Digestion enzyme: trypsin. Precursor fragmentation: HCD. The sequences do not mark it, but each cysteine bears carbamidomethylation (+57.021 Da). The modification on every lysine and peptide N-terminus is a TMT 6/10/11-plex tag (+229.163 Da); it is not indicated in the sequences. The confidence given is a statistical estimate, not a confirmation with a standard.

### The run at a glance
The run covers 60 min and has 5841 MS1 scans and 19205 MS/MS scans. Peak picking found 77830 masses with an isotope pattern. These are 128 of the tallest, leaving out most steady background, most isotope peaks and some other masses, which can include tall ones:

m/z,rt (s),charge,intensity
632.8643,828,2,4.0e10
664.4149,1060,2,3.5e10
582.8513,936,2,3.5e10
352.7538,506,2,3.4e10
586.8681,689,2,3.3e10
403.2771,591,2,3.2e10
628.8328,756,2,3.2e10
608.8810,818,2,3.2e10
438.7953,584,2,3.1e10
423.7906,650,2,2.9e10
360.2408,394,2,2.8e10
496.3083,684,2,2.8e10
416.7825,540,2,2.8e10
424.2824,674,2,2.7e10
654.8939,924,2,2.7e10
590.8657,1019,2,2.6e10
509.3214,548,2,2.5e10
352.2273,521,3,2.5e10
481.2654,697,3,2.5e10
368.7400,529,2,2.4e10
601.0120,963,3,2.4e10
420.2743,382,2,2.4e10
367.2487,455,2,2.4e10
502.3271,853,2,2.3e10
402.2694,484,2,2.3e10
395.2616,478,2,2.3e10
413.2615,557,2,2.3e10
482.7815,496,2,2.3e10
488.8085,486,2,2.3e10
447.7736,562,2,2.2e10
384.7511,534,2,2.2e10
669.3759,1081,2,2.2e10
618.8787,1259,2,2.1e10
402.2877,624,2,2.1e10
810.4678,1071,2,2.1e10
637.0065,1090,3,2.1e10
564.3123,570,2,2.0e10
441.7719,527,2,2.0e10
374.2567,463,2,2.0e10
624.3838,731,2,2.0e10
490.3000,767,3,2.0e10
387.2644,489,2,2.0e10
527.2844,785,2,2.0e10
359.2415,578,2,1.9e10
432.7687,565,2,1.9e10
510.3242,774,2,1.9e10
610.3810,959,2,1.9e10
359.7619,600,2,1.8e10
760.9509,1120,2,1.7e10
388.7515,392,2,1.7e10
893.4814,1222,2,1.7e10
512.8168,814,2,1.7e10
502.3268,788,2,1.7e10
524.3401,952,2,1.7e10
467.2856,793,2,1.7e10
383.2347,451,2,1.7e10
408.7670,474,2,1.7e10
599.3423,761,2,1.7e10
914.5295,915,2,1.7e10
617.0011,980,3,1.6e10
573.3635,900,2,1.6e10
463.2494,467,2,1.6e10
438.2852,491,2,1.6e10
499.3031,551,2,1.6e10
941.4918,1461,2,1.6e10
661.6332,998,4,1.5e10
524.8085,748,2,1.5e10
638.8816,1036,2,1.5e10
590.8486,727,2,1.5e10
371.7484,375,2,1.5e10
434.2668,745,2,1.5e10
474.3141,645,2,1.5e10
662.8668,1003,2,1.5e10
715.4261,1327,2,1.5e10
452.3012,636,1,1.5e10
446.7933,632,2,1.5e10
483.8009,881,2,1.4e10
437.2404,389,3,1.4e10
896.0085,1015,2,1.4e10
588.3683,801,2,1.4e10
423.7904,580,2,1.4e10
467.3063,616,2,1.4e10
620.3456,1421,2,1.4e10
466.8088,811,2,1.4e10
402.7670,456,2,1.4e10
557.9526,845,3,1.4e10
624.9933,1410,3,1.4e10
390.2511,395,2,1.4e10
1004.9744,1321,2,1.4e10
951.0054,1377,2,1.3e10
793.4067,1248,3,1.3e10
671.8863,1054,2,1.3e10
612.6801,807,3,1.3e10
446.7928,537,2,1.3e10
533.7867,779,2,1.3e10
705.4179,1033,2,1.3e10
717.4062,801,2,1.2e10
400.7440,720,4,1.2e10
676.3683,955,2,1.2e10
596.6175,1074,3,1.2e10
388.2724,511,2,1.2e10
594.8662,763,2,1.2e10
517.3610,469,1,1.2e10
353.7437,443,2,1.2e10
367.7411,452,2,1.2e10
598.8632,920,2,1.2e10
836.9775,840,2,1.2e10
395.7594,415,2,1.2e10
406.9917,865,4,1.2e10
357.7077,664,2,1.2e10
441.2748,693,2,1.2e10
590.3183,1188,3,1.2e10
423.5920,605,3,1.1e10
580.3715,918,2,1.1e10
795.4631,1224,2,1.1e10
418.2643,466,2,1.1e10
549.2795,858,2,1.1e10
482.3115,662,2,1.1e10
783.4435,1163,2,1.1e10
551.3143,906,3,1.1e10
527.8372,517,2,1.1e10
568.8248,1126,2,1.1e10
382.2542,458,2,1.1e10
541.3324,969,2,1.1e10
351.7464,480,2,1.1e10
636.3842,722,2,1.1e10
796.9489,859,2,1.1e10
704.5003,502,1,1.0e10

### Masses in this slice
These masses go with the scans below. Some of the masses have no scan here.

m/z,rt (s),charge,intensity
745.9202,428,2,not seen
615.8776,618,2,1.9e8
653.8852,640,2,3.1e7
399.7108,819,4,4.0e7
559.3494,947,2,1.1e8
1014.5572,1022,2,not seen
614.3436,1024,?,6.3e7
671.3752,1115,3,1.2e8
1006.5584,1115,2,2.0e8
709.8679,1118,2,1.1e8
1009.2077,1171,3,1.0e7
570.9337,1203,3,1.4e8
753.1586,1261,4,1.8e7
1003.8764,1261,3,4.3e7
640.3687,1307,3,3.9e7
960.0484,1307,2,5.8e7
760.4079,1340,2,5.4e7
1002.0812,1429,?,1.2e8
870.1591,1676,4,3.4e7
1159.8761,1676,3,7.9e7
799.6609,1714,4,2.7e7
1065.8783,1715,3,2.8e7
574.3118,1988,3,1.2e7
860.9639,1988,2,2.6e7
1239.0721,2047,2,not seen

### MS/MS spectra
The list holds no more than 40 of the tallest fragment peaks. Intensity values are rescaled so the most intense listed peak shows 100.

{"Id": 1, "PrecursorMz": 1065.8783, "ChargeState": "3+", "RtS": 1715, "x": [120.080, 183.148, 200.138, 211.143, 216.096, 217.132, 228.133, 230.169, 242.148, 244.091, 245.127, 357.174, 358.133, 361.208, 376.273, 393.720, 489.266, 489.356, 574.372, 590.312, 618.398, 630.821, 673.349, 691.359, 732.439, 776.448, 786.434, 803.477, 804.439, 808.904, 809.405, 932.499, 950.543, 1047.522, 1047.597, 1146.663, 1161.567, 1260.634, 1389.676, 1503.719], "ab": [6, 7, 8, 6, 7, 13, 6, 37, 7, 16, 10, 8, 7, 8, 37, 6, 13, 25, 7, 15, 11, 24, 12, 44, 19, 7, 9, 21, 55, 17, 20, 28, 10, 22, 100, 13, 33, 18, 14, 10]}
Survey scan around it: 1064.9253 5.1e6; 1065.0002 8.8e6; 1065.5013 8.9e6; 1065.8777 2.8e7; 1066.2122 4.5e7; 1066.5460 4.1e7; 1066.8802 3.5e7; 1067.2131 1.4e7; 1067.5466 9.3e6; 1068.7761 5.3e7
Marked peaks: 120.080 F immonium | 200.138 internal NL-CO | 216.096 internal QS | 217.132 internal PF-CO | 228.133 internal NL | 230.169 intact tag | 242.148 internal IQ | 244.091 internal QD | 245.127 internal PF | 357.174 internal IQD | 358.133 internal QDN | 361.208 b1+ | 376.273 y1+ | 489.266 b2+ | 489.356 y2+ | 590.312 b3+ | 618.398 y3+ | 673.349 b4-H2O+ | 691.359 b4+ | 732.439 y4+ | 776.448 a5+ | 786.434 b5-H2O+ | 803.477 y5+ | 804.439 b5+ | 932.499 b6+ | 950.543 y6+ | 1047.522 b7+ | 1047.597 y7+ | 1146.663 y8+ | 1161.567 b8+ | 1260.634 b9+ | 1389.676 b10+ | 1503.719 b11+
Matches:
- MQTTIQDNVENLQSSMVPFANELK	0.99

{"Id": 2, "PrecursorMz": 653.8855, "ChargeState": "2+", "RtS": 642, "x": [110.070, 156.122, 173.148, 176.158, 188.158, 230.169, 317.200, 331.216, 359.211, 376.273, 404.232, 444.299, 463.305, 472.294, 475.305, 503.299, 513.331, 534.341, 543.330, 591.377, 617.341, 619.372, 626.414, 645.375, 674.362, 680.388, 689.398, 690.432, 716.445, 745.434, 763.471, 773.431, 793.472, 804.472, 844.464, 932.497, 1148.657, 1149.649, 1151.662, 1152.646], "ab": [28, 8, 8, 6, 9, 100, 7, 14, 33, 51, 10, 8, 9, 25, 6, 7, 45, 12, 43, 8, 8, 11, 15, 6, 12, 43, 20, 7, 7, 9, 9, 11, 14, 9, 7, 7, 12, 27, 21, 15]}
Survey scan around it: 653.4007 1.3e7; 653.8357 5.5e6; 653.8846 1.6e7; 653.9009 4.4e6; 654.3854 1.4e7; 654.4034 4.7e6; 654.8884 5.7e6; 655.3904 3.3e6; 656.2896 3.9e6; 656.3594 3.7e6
Marked peaks: 230.169 intact tag | 317.200 b1+ | 376.273 y1+ | 404.232 b2+ | 463.305 y2+ | 475.305 a3+ | 503.299 b3+ | 534.341 y3+ | 617.341 b4+ | 645.375 precursor-NH3++ | 674.362 b5+ | 690.432 y5+ | 745.434 a6+ | 773.431 b6+ | 804.472 y6+ | 844.464 b7+
Matches:
- SSVNGVASK	0.99

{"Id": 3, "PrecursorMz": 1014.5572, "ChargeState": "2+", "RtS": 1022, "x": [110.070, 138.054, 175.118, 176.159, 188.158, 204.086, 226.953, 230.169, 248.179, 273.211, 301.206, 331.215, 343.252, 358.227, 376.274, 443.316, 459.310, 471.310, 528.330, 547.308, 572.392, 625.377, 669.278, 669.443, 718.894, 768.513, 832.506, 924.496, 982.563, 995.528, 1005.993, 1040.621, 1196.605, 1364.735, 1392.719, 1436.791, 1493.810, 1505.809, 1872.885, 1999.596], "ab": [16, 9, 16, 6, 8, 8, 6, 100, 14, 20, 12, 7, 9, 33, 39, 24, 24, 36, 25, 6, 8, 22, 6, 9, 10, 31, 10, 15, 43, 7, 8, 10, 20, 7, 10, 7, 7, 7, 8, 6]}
Marked peaks: 230.169 intact tag | 273.211 a1+ | 301.206 b1+ | 358.227 b2+ | 376.274 y1+ | 443.316 a3+ | 459.310 y2-CH4SO+ | 471.310 b3+ | 528.330 b4+ | 572.392 y3-CH4SO+ | 625.377 b5+ | 768.513 y5-CH4SO+ | 832.506 y5+ | 924.496 b8+ | 982.563 precursor-CH4SO++ | 995.528 b9+ | 1040.621 y8-CH4SO+ | 1196.605 b11+ | 1364.735 a13+ | 1392.719 b13+ | 1436.791 y12-CH4SO+ | 1493.810 y13-CH4SO+ | 1505.809 b14+
Matches:
- AGIGPPSDASNPVLM(+15.99)K	0.99

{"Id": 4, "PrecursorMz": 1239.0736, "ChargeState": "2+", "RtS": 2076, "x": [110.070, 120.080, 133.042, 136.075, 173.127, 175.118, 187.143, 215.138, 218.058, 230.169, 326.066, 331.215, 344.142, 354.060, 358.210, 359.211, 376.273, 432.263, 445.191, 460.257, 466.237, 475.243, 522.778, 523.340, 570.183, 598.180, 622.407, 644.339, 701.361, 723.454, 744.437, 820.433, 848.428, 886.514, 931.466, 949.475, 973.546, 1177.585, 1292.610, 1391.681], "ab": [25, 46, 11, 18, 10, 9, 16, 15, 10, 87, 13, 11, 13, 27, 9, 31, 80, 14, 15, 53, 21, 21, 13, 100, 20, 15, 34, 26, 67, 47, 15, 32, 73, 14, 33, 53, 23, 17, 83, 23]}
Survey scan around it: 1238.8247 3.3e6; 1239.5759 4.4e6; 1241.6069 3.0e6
Marked peaks: no assignments
Matches: no reliable match

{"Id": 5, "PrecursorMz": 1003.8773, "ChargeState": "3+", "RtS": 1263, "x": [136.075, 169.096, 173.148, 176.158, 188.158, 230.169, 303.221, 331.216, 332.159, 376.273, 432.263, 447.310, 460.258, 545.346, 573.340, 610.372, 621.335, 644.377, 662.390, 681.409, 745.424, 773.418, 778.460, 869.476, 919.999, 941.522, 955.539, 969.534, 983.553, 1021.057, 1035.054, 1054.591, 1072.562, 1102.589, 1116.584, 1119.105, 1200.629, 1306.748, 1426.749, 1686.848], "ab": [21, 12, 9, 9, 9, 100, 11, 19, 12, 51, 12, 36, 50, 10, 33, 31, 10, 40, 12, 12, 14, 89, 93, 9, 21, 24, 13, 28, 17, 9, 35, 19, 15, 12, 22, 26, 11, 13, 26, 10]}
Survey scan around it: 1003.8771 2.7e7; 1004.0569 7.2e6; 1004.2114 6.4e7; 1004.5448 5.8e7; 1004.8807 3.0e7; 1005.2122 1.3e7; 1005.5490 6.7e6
Marked peaks: 136.075 Y immonium | 169.096 internal PA | 230.169 intact tag | 303.221 a1+ | 331.216 b1+ | 332.159 internal TVM | 376.273 y1+ | 432.263 a2+ | 447.310 y2+ | 460.258 b2+ | 545.346 a3+ | 573.340 b3+ | 610.372 y3+ | 644.377 b4+ | 662.390 b10++ | 681.409 y4+ | 745.424 a5+ | 773.418 b5+ | 778.460 y5+ | 869.476 b14++ | 919.999 b15++ | 941.522 y6+ | 969.534 b16++ | 983.553 b7+ | 1035.054 b17++ | 1054.591 b8+ | 1072.562 y7+ | 1116.584 b18++ | 1119.105 y18++ | 1200.629 b20++ | 1306.748 b10-NH3+ | 1686.848 y13+
Matches:
- TELAEPIAIRPTSETVMYPAYAK	0.99

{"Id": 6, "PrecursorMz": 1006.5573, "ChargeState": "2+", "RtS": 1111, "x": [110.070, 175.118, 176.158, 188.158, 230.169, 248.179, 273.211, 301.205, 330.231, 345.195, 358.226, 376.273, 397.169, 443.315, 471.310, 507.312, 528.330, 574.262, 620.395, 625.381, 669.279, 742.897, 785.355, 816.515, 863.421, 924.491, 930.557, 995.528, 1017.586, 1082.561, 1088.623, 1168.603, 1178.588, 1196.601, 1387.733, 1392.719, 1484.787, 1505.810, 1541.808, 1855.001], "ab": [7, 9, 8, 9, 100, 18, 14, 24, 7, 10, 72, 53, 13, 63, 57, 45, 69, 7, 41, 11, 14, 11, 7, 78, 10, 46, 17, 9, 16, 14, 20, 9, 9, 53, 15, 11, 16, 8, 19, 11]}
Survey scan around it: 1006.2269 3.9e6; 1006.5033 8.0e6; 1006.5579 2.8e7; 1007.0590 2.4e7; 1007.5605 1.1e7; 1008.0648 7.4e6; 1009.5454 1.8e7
Relative to scan 3, this peptide measures about 16.00 Da lighter. Shared peaks include that scan's b4+, b5+, b8+, b9+, b11+, b13+, b14+ and y1+. Shifted by that mass: scan 3's y5+ to 816.515.
Marked peaks: 230.169 intact tag | 273.211 a1+ | 301.205 b1+ | 330.231 a2+ | 358.226 b2+ | 376.273 y1+ | 397.169 internal PPSD | 443.315 a3+ | 471.310 b3+ | 507.312 y2+ | 528.330 b4+ | 620.395 y3+ | 625.381 b5+ | 742.897 y12++ | 816.515 y5+ | 924.491 b8+ | 930.557 y6+ | 995.528 b9+ | 1017.586 y7+ | 1082.561 b10+ | 1088.623 y8+ | 1168.603 a11+ | 1178.588 b11-H2O+ | 1196.601 b11+ | 1387.733 y11+ | 1392.719 b13+ | 1484.787 y12+ | 1505.810 b14+ | 1541.808 y13+
Matches:
- AGIGPPSDASNPVLMK	0.99

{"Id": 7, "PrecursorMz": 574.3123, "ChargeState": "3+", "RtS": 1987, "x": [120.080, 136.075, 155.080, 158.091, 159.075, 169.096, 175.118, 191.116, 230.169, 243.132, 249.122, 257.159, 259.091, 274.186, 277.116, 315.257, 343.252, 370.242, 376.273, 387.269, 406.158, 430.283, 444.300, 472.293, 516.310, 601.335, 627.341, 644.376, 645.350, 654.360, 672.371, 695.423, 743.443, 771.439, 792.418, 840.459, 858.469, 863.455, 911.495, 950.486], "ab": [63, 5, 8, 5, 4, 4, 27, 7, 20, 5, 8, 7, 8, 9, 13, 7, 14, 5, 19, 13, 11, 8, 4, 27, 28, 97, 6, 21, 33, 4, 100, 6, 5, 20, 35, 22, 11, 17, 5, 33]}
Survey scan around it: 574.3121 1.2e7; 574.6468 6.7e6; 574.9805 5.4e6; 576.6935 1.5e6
Marked peaks: 120.080 F immonium | 158.091 y1-NH3+ | 159.075 internal SA | 175.118 y1+ | 230.169 intact tag | 243.132 internal EL | 249.122 internal FE-CO | 257.159 y2-NH3+ | 259.091 internal EE | 274.186 y2+ | 277.116 internal FE | 315.257 a1+ | 343.252 b1+ | 370.242 y3-NH3+ | 387.269 y3+ | 406.158 internal FEE | 444.300 a2+ | 472.293 b2+ | 516.310 y4+ | 601.335 b3+ | 627.341 y5-H2O+ | 644.376 a4+ | 645.350 y5+ | 654.360 b4-H2O+ | 672.371 b4+ | 743.443 a5+ | 771.439 b5+ | 792.418 y6+ | 840.459 b6-H2O+ | 858.469 b6+ | 863.455 y7+ | 911.495 b7-H2O+ | 950.486 y8+
Matches:
- IEEAVSAFEELVR	0.99

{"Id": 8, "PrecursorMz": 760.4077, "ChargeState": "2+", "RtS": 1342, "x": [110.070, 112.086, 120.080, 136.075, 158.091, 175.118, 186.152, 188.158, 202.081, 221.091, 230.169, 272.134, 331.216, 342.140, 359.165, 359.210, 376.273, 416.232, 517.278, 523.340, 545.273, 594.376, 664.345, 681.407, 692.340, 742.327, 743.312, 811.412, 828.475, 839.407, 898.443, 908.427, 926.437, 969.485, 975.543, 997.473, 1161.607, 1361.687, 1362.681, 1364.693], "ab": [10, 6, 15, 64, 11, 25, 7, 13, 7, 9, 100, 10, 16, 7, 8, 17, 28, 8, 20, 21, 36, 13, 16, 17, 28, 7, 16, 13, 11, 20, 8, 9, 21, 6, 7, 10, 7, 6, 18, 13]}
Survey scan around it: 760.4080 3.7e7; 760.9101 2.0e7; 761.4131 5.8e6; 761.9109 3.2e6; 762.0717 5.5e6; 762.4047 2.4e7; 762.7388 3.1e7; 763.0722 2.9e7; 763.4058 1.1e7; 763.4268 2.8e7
Marked peaks: 120.080 F immonium | 230.169 intact tag | 331.216 a1+ | 359.210 b1+ | 376.273 y1+ | 416.232 b2+ | 517.278 a3+ | 523.340 y2+ | 545.273 b3+ | 594.376 y3+ | 664.345 a4+ | 681.407 y4+ | 692.340 b4+ | 811.412 a5+ | 828.475 y5+ | 839.407 b5+ | 898.443 a6+ | 908.427 b6-H2O+ | 926.437 b6+ | 969.485 a7+ | 975.543 y6+ | 997.473 b7+ | 1161.607 y8+
Matches:
- EGEFFSAFK	0.99

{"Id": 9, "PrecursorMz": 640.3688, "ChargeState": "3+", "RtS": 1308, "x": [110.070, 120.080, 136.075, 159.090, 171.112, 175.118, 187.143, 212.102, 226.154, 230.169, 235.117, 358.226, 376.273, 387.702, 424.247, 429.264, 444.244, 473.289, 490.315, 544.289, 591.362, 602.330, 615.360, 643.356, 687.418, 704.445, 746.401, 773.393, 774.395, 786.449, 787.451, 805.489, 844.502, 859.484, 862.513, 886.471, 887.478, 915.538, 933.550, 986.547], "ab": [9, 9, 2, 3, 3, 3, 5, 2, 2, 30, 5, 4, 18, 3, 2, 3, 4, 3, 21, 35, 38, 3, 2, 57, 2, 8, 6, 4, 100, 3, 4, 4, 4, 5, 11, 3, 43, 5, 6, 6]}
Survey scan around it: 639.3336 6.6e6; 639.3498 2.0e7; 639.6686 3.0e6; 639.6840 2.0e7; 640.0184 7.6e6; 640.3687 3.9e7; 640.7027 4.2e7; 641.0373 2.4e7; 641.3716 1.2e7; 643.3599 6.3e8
Marked peaks: 171.112 internal VA | 230.169 intact tag | 358.226 b1+ | 376.273 y1+ | 429.264 b2+ | 473.289 y2-NH3+ | 490.315 y2+ | 544.289 b3+ | 591.362 y3+ | 615.360 a4+ | 643.356 b4+ | 687.418 y4-NH3+ | 704.445 y4+ | 746.401 a5+ | 774.395 b5+ | 805.489 y5+ | 844.502 y6-H2O+ | 859.484 a6+ | 862.513 y6+ | 887.478 b6+ | 915.538 y7-H2O+ | 933.550 y7+ | 986.547 b7+
Matches:
- QADVMIVAGTLTNK	0.99

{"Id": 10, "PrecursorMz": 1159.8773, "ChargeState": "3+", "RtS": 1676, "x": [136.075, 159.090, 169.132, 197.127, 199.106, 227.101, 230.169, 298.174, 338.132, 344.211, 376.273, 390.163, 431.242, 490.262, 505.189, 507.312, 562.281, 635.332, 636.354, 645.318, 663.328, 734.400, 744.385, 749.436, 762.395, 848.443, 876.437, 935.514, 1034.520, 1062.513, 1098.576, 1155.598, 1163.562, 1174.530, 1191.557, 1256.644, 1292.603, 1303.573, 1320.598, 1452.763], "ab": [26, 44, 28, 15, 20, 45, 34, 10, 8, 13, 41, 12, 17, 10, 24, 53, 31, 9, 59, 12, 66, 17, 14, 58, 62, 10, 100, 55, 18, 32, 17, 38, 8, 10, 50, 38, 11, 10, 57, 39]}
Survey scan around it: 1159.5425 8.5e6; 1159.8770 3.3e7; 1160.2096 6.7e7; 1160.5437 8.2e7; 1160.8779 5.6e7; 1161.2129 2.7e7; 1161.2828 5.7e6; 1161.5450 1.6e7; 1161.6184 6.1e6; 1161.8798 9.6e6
Marked peaks: 136.075 Y immonium | 159.090 W immonium | 169.132 internal PV-CO | 197.127 internal PV | 199.106 internal EP-CO | 227.101 internal EP | 230.169 intact tag | 298.174 internal PVT | 344.211 b1+ | 376.273 y1+ | 390.163 internal PEY | 431.242 b2+ | 505.189 internal PEYD | 507.312 y2+ | 562.281 b3+ | 635.332 a4+ | 636.354 y3+ | 645.318 b4-H2O+ | 663.328 b4+ | 734.400 a5+ | 744.385 b5-H2O+ | 749.436 y4+ | 762.395 b5+ | 848.443 a6+ | 876.437 b6+ | 935.514 y5+ | 1034.520 a7+ | 1062.513 b7+ | 1098.576 y6+ | 1155.598 y7+ | 1163.562 a8+ | 1174.530 b8-NH3+ | 1191.557 b8+ | 1256.644 y8+ | 1292.603 a9+ | 1303.573 b9-NH3+ | 1320.598 b9+ | 1452.763 y10+
Matches:
- NSMTVNWEEPEYDGGSPVTGYWLEMK	0.99

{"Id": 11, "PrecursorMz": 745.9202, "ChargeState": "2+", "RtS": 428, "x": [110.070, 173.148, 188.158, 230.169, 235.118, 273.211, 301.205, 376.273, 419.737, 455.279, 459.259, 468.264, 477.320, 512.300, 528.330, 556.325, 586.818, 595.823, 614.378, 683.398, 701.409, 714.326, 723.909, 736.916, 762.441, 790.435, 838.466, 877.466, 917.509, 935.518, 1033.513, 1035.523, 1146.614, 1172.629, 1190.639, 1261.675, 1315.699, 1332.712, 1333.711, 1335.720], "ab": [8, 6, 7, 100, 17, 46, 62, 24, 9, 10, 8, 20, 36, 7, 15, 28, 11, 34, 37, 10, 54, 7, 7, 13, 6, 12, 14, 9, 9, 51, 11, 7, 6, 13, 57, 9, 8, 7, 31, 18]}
Marked peaks: 110.070 H immonium | 230.169 intact tag | 235.118 internal PH | 273.211 a1+ | 301.205 b1+ | 376.273 y1+ | 419.737 y5++ | 455.279 b3+ | 459.259 y6-H2O++ | 468.264 y6++ | 477.320 y2+ | 528.330 a4+ | 556.325 b4+ | 586.818 y9-H2O++ | 595.823 y9++ | 614.378 y3+ | 683.398 y4-H2O+ | 701.409 y4+ | 736.916 precursor-H2O++ | 762.441 a6+ | 790.435 b6+ | 838.466 y5+ | 877.466 b7+ | 917.509 y6-H2O+ | 935.518 y6+ | 1172.629 y9-H2O+ | 1190.639 y9+
Matches:
- APGTPHSHTK	0.99

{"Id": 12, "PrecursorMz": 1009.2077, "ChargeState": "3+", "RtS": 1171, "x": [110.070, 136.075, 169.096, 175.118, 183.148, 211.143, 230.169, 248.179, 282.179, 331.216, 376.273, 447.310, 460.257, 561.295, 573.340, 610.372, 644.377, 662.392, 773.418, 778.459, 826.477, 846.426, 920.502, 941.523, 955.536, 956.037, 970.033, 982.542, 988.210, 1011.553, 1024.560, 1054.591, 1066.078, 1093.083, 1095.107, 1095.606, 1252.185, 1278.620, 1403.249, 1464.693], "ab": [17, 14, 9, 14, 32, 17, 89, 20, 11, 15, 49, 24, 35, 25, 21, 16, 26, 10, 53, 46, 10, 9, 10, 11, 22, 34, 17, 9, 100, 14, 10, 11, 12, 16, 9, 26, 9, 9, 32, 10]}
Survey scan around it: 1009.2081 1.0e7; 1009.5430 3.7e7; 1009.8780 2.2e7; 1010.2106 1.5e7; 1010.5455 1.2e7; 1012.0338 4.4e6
Compared with scan 5, the neutral mass is about 15.99 Da heavier. Shared peaks include scan 5's b5+, b8+, b10++, y1+, y2+, y3+, y5+ and y6+.
Marked peaks: 136.075 Y immonium | 230.169 intact tag | 282.179 internal PIA | 331.216 b1+ | 376.273 y1+ | 447.310 y2+ | 460.257 b2+ | 573.340 b3+ | 610.372 y3+ | 644.377 b4+ | 662.392 b10++ | 773.418 b5+ | 778.459 y5+ | 941.523 y6+ | 1024.560 y7-CH4SO+ | 1054.591 b8+
Matches:
- TELAEPIAIRPTSETVM(+15.99)YPAYAK	0.99

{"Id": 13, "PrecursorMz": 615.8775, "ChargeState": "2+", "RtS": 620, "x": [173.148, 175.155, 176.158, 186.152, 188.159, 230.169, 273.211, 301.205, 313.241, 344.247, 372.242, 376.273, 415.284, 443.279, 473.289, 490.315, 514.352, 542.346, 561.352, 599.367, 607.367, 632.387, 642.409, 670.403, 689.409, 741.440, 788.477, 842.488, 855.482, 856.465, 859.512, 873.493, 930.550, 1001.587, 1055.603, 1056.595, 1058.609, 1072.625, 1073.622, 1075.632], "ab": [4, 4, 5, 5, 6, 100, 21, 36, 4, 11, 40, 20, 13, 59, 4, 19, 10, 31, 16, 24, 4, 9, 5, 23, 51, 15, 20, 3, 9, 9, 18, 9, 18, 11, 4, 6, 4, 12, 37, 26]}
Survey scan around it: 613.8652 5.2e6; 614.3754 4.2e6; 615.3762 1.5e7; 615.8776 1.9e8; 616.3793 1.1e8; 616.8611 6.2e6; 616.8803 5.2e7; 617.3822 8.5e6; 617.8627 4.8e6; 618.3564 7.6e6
Marked peaks: 230.169 intact tag | 273.211 a1+ | 301.205 b1+ | 344.247 a2+ | 372.242 b2+ | 376.273 y1+ | 415.284 a3+ | 443.279 b3+ | 473.289 y2-NH3+ | 490.315 y2+ | 514.352 a4+ | 542.346 b4+ | 561.352 y3+ | 599.367 b5+ | 607.367 precursor-NH3++ | 632.387 y4+ | 642.409 a6+ | 670.403 b6+ | 689.409 y5+ | 741.440 b7+ | 788.477 y6+ | 842.488 y7-NH3+ | 855.482 b8+ | 859.512 y7+ | 930.550 y8+
Matches:
- AAAVGAANK	0.99

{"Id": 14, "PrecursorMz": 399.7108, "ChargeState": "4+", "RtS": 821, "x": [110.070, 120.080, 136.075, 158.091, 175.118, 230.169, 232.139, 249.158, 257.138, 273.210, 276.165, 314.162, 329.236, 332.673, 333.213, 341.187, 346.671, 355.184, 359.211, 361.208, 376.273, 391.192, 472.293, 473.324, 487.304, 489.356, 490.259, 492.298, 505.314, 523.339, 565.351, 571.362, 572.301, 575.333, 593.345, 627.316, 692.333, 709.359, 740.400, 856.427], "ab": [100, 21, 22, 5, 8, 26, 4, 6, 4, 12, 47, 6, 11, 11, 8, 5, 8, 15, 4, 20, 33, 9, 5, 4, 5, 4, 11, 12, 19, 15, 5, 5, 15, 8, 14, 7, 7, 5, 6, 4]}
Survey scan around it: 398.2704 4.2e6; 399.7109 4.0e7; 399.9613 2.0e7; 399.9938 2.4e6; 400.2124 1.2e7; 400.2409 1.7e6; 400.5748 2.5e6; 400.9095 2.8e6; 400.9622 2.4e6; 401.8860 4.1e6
Marked peaks: 110.070 H immonium | 120.080 F immonium | 158.091 y1-NH3+ | 175.118 y1+ | 230.169 intact tag | 276.165 y2+ | 314.162 y5++ | 333.213 a1+ | 346.671 b4-NH3++ | 355.184 b4++ | 361.208 b1+ | 391.192 y3+ | 490.259 y4+ | 572.301 b3+ | 627.316 y5+ | 692.333 b4-NH3+ | 709.359 b4+ | 740.400 y6+ | 856.427 b5+
Matches:
- MPNHFLHVDTR	0.99

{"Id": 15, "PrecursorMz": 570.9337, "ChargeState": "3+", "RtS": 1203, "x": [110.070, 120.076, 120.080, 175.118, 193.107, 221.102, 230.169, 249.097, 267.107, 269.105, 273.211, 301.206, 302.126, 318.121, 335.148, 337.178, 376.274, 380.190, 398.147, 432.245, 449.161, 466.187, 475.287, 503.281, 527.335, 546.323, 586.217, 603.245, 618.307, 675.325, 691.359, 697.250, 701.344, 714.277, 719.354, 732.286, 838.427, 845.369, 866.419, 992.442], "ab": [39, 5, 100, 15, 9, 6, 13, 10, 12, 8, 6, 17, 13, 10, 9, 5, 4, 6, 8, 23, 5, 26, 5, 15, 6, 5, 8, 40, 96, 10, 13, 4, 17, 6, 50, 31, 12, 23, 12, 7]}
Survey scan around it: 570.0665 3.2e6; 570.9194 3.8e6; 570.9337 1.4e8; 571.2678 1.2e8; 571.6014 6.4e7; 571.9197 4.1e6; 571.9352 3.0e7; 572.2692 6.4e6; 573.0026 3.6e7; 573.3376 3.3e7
Marked peaks: 110.070 H immonium | 120.080 F immonium | 175.118 y1+ | 230.169 intact tag | 249.097 internal EH-H2O | 267.107 internal EH | 269.105 internal HM | 273.211 a1+ | 301.206 b1+ | 302.126 y4++ | 318.121 y2-NH3+ | 335.148 y2+ | 380.190 internal LEH | 398.147 internal EHM | 432.245 b2+ | 449.161 y3-NH3+ | 466.187 y3+ | 475.287 a3+ | 503.281 b3+ | 586.217 y4-NH3+ | 603.245 y4+ | 618.307 b4+ | 691.359 a5+ | 701.344 b5-H2O+ | 714.277 y5-H2O+ | 719.354 b5+ | 732.286 y5+ | 838.427 a6+ | 845.369 y6+ | 866.419 b6+ | 992.442 y7+
Matches:
- AMADTFLEHMCR	0.99

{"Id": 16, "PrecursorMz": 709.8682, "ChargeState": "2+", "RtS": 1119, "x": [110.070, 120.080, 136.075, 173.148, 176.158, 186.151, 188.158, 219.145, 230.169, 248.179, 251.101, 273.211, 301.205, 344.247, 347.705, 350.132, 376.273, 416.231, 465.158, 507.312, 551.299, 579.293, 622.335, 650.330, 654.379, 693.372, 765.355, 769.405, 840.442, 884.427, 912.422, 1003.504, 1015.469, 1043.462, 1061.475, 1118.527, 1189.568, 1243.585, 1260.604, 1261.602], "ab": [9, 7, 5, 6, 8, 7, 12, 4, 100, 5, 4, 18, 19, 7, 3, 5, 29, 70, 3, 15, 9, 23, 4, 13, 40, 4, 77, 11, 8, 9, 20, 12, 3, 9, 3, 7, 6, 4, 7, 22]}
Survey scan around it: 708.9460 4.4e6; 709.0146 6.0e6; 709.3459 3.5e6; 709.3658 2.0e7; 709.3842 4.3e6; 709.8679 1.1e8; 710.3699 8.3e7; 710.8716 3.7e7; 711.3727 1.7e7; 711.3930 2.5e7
Marked peaks: 120.080 F immonium | 136.075 Y immonium | 230.169 intact tag | 273.211 a1+ | 301.205 b1+ | 350.132 internal DYA | 376.273 y1+ | 416.231 b2+ | 465.158 internal DYAD | 507.312 y2+ | 551.299 a3+ | 579.293 b3+ | 622.335 a4+ | 650.330 b4+ | 654.379 y3+ | 765.355 b5+ | 769.405 y4+ | 840.442 y5+ | 884.427 a6+ | 912.422 b6+ | 1003.504 y6+ | 1015.469 a7+ | 1043.462 b7+ | 1118.527 y7+
Matches:
- ADYADFMK	0.99

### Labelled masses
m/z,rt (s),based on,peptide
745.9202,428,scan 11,APGTPHSHTK
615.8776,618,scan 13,AAAVGAANK
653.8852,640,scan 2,SSVNGVASK
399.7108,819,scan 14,MPNHFLHVDTR
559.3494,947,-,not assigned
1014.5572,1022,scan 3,AGIGPPSDASNPVLM(+15.99)K
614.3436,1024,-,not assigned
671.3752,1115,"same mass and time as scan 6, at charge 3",AGIGPPSDASNPVLMK
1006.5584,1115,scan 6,AGIGPPSDASNPVLMK
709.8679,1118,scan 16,ADYADFMK
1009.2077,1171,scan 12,TELAEPIAIRPTSETVM(+15.99)YPAYAK
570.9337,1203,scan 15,AMADTFLEHMCR
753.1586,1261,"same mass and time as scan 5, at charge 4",TELAEPIAIRPTSETVMYPAYAK
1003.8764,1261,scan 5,TELAEPIAIRPTSETVMYPAYAK
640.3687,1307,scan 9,QADVMIVAGTLTNK
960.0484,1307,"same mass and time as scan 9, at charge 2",QADVMIVAGTLTNK
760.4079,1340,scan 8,EGEFFSAFK
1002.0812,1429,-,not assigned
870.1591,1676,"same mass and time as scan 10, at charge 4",NSMTVNWEEPEYDGGSPVTGYWLEMK
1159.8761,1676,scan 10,NSMTVNWEEPEYDGGSPVTGYWLEMK
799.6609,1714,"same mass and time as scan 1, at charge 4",MQTTIQDNVENLQSSMVPFANELK
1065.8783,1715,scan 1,MQTTIQDNVENLQSSMVPFANELK
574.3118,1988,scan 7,IEEAVSAFEELVR
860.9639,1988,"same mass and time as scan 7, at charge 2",IEEAVSAFEELVR
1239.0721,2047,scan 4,not assigned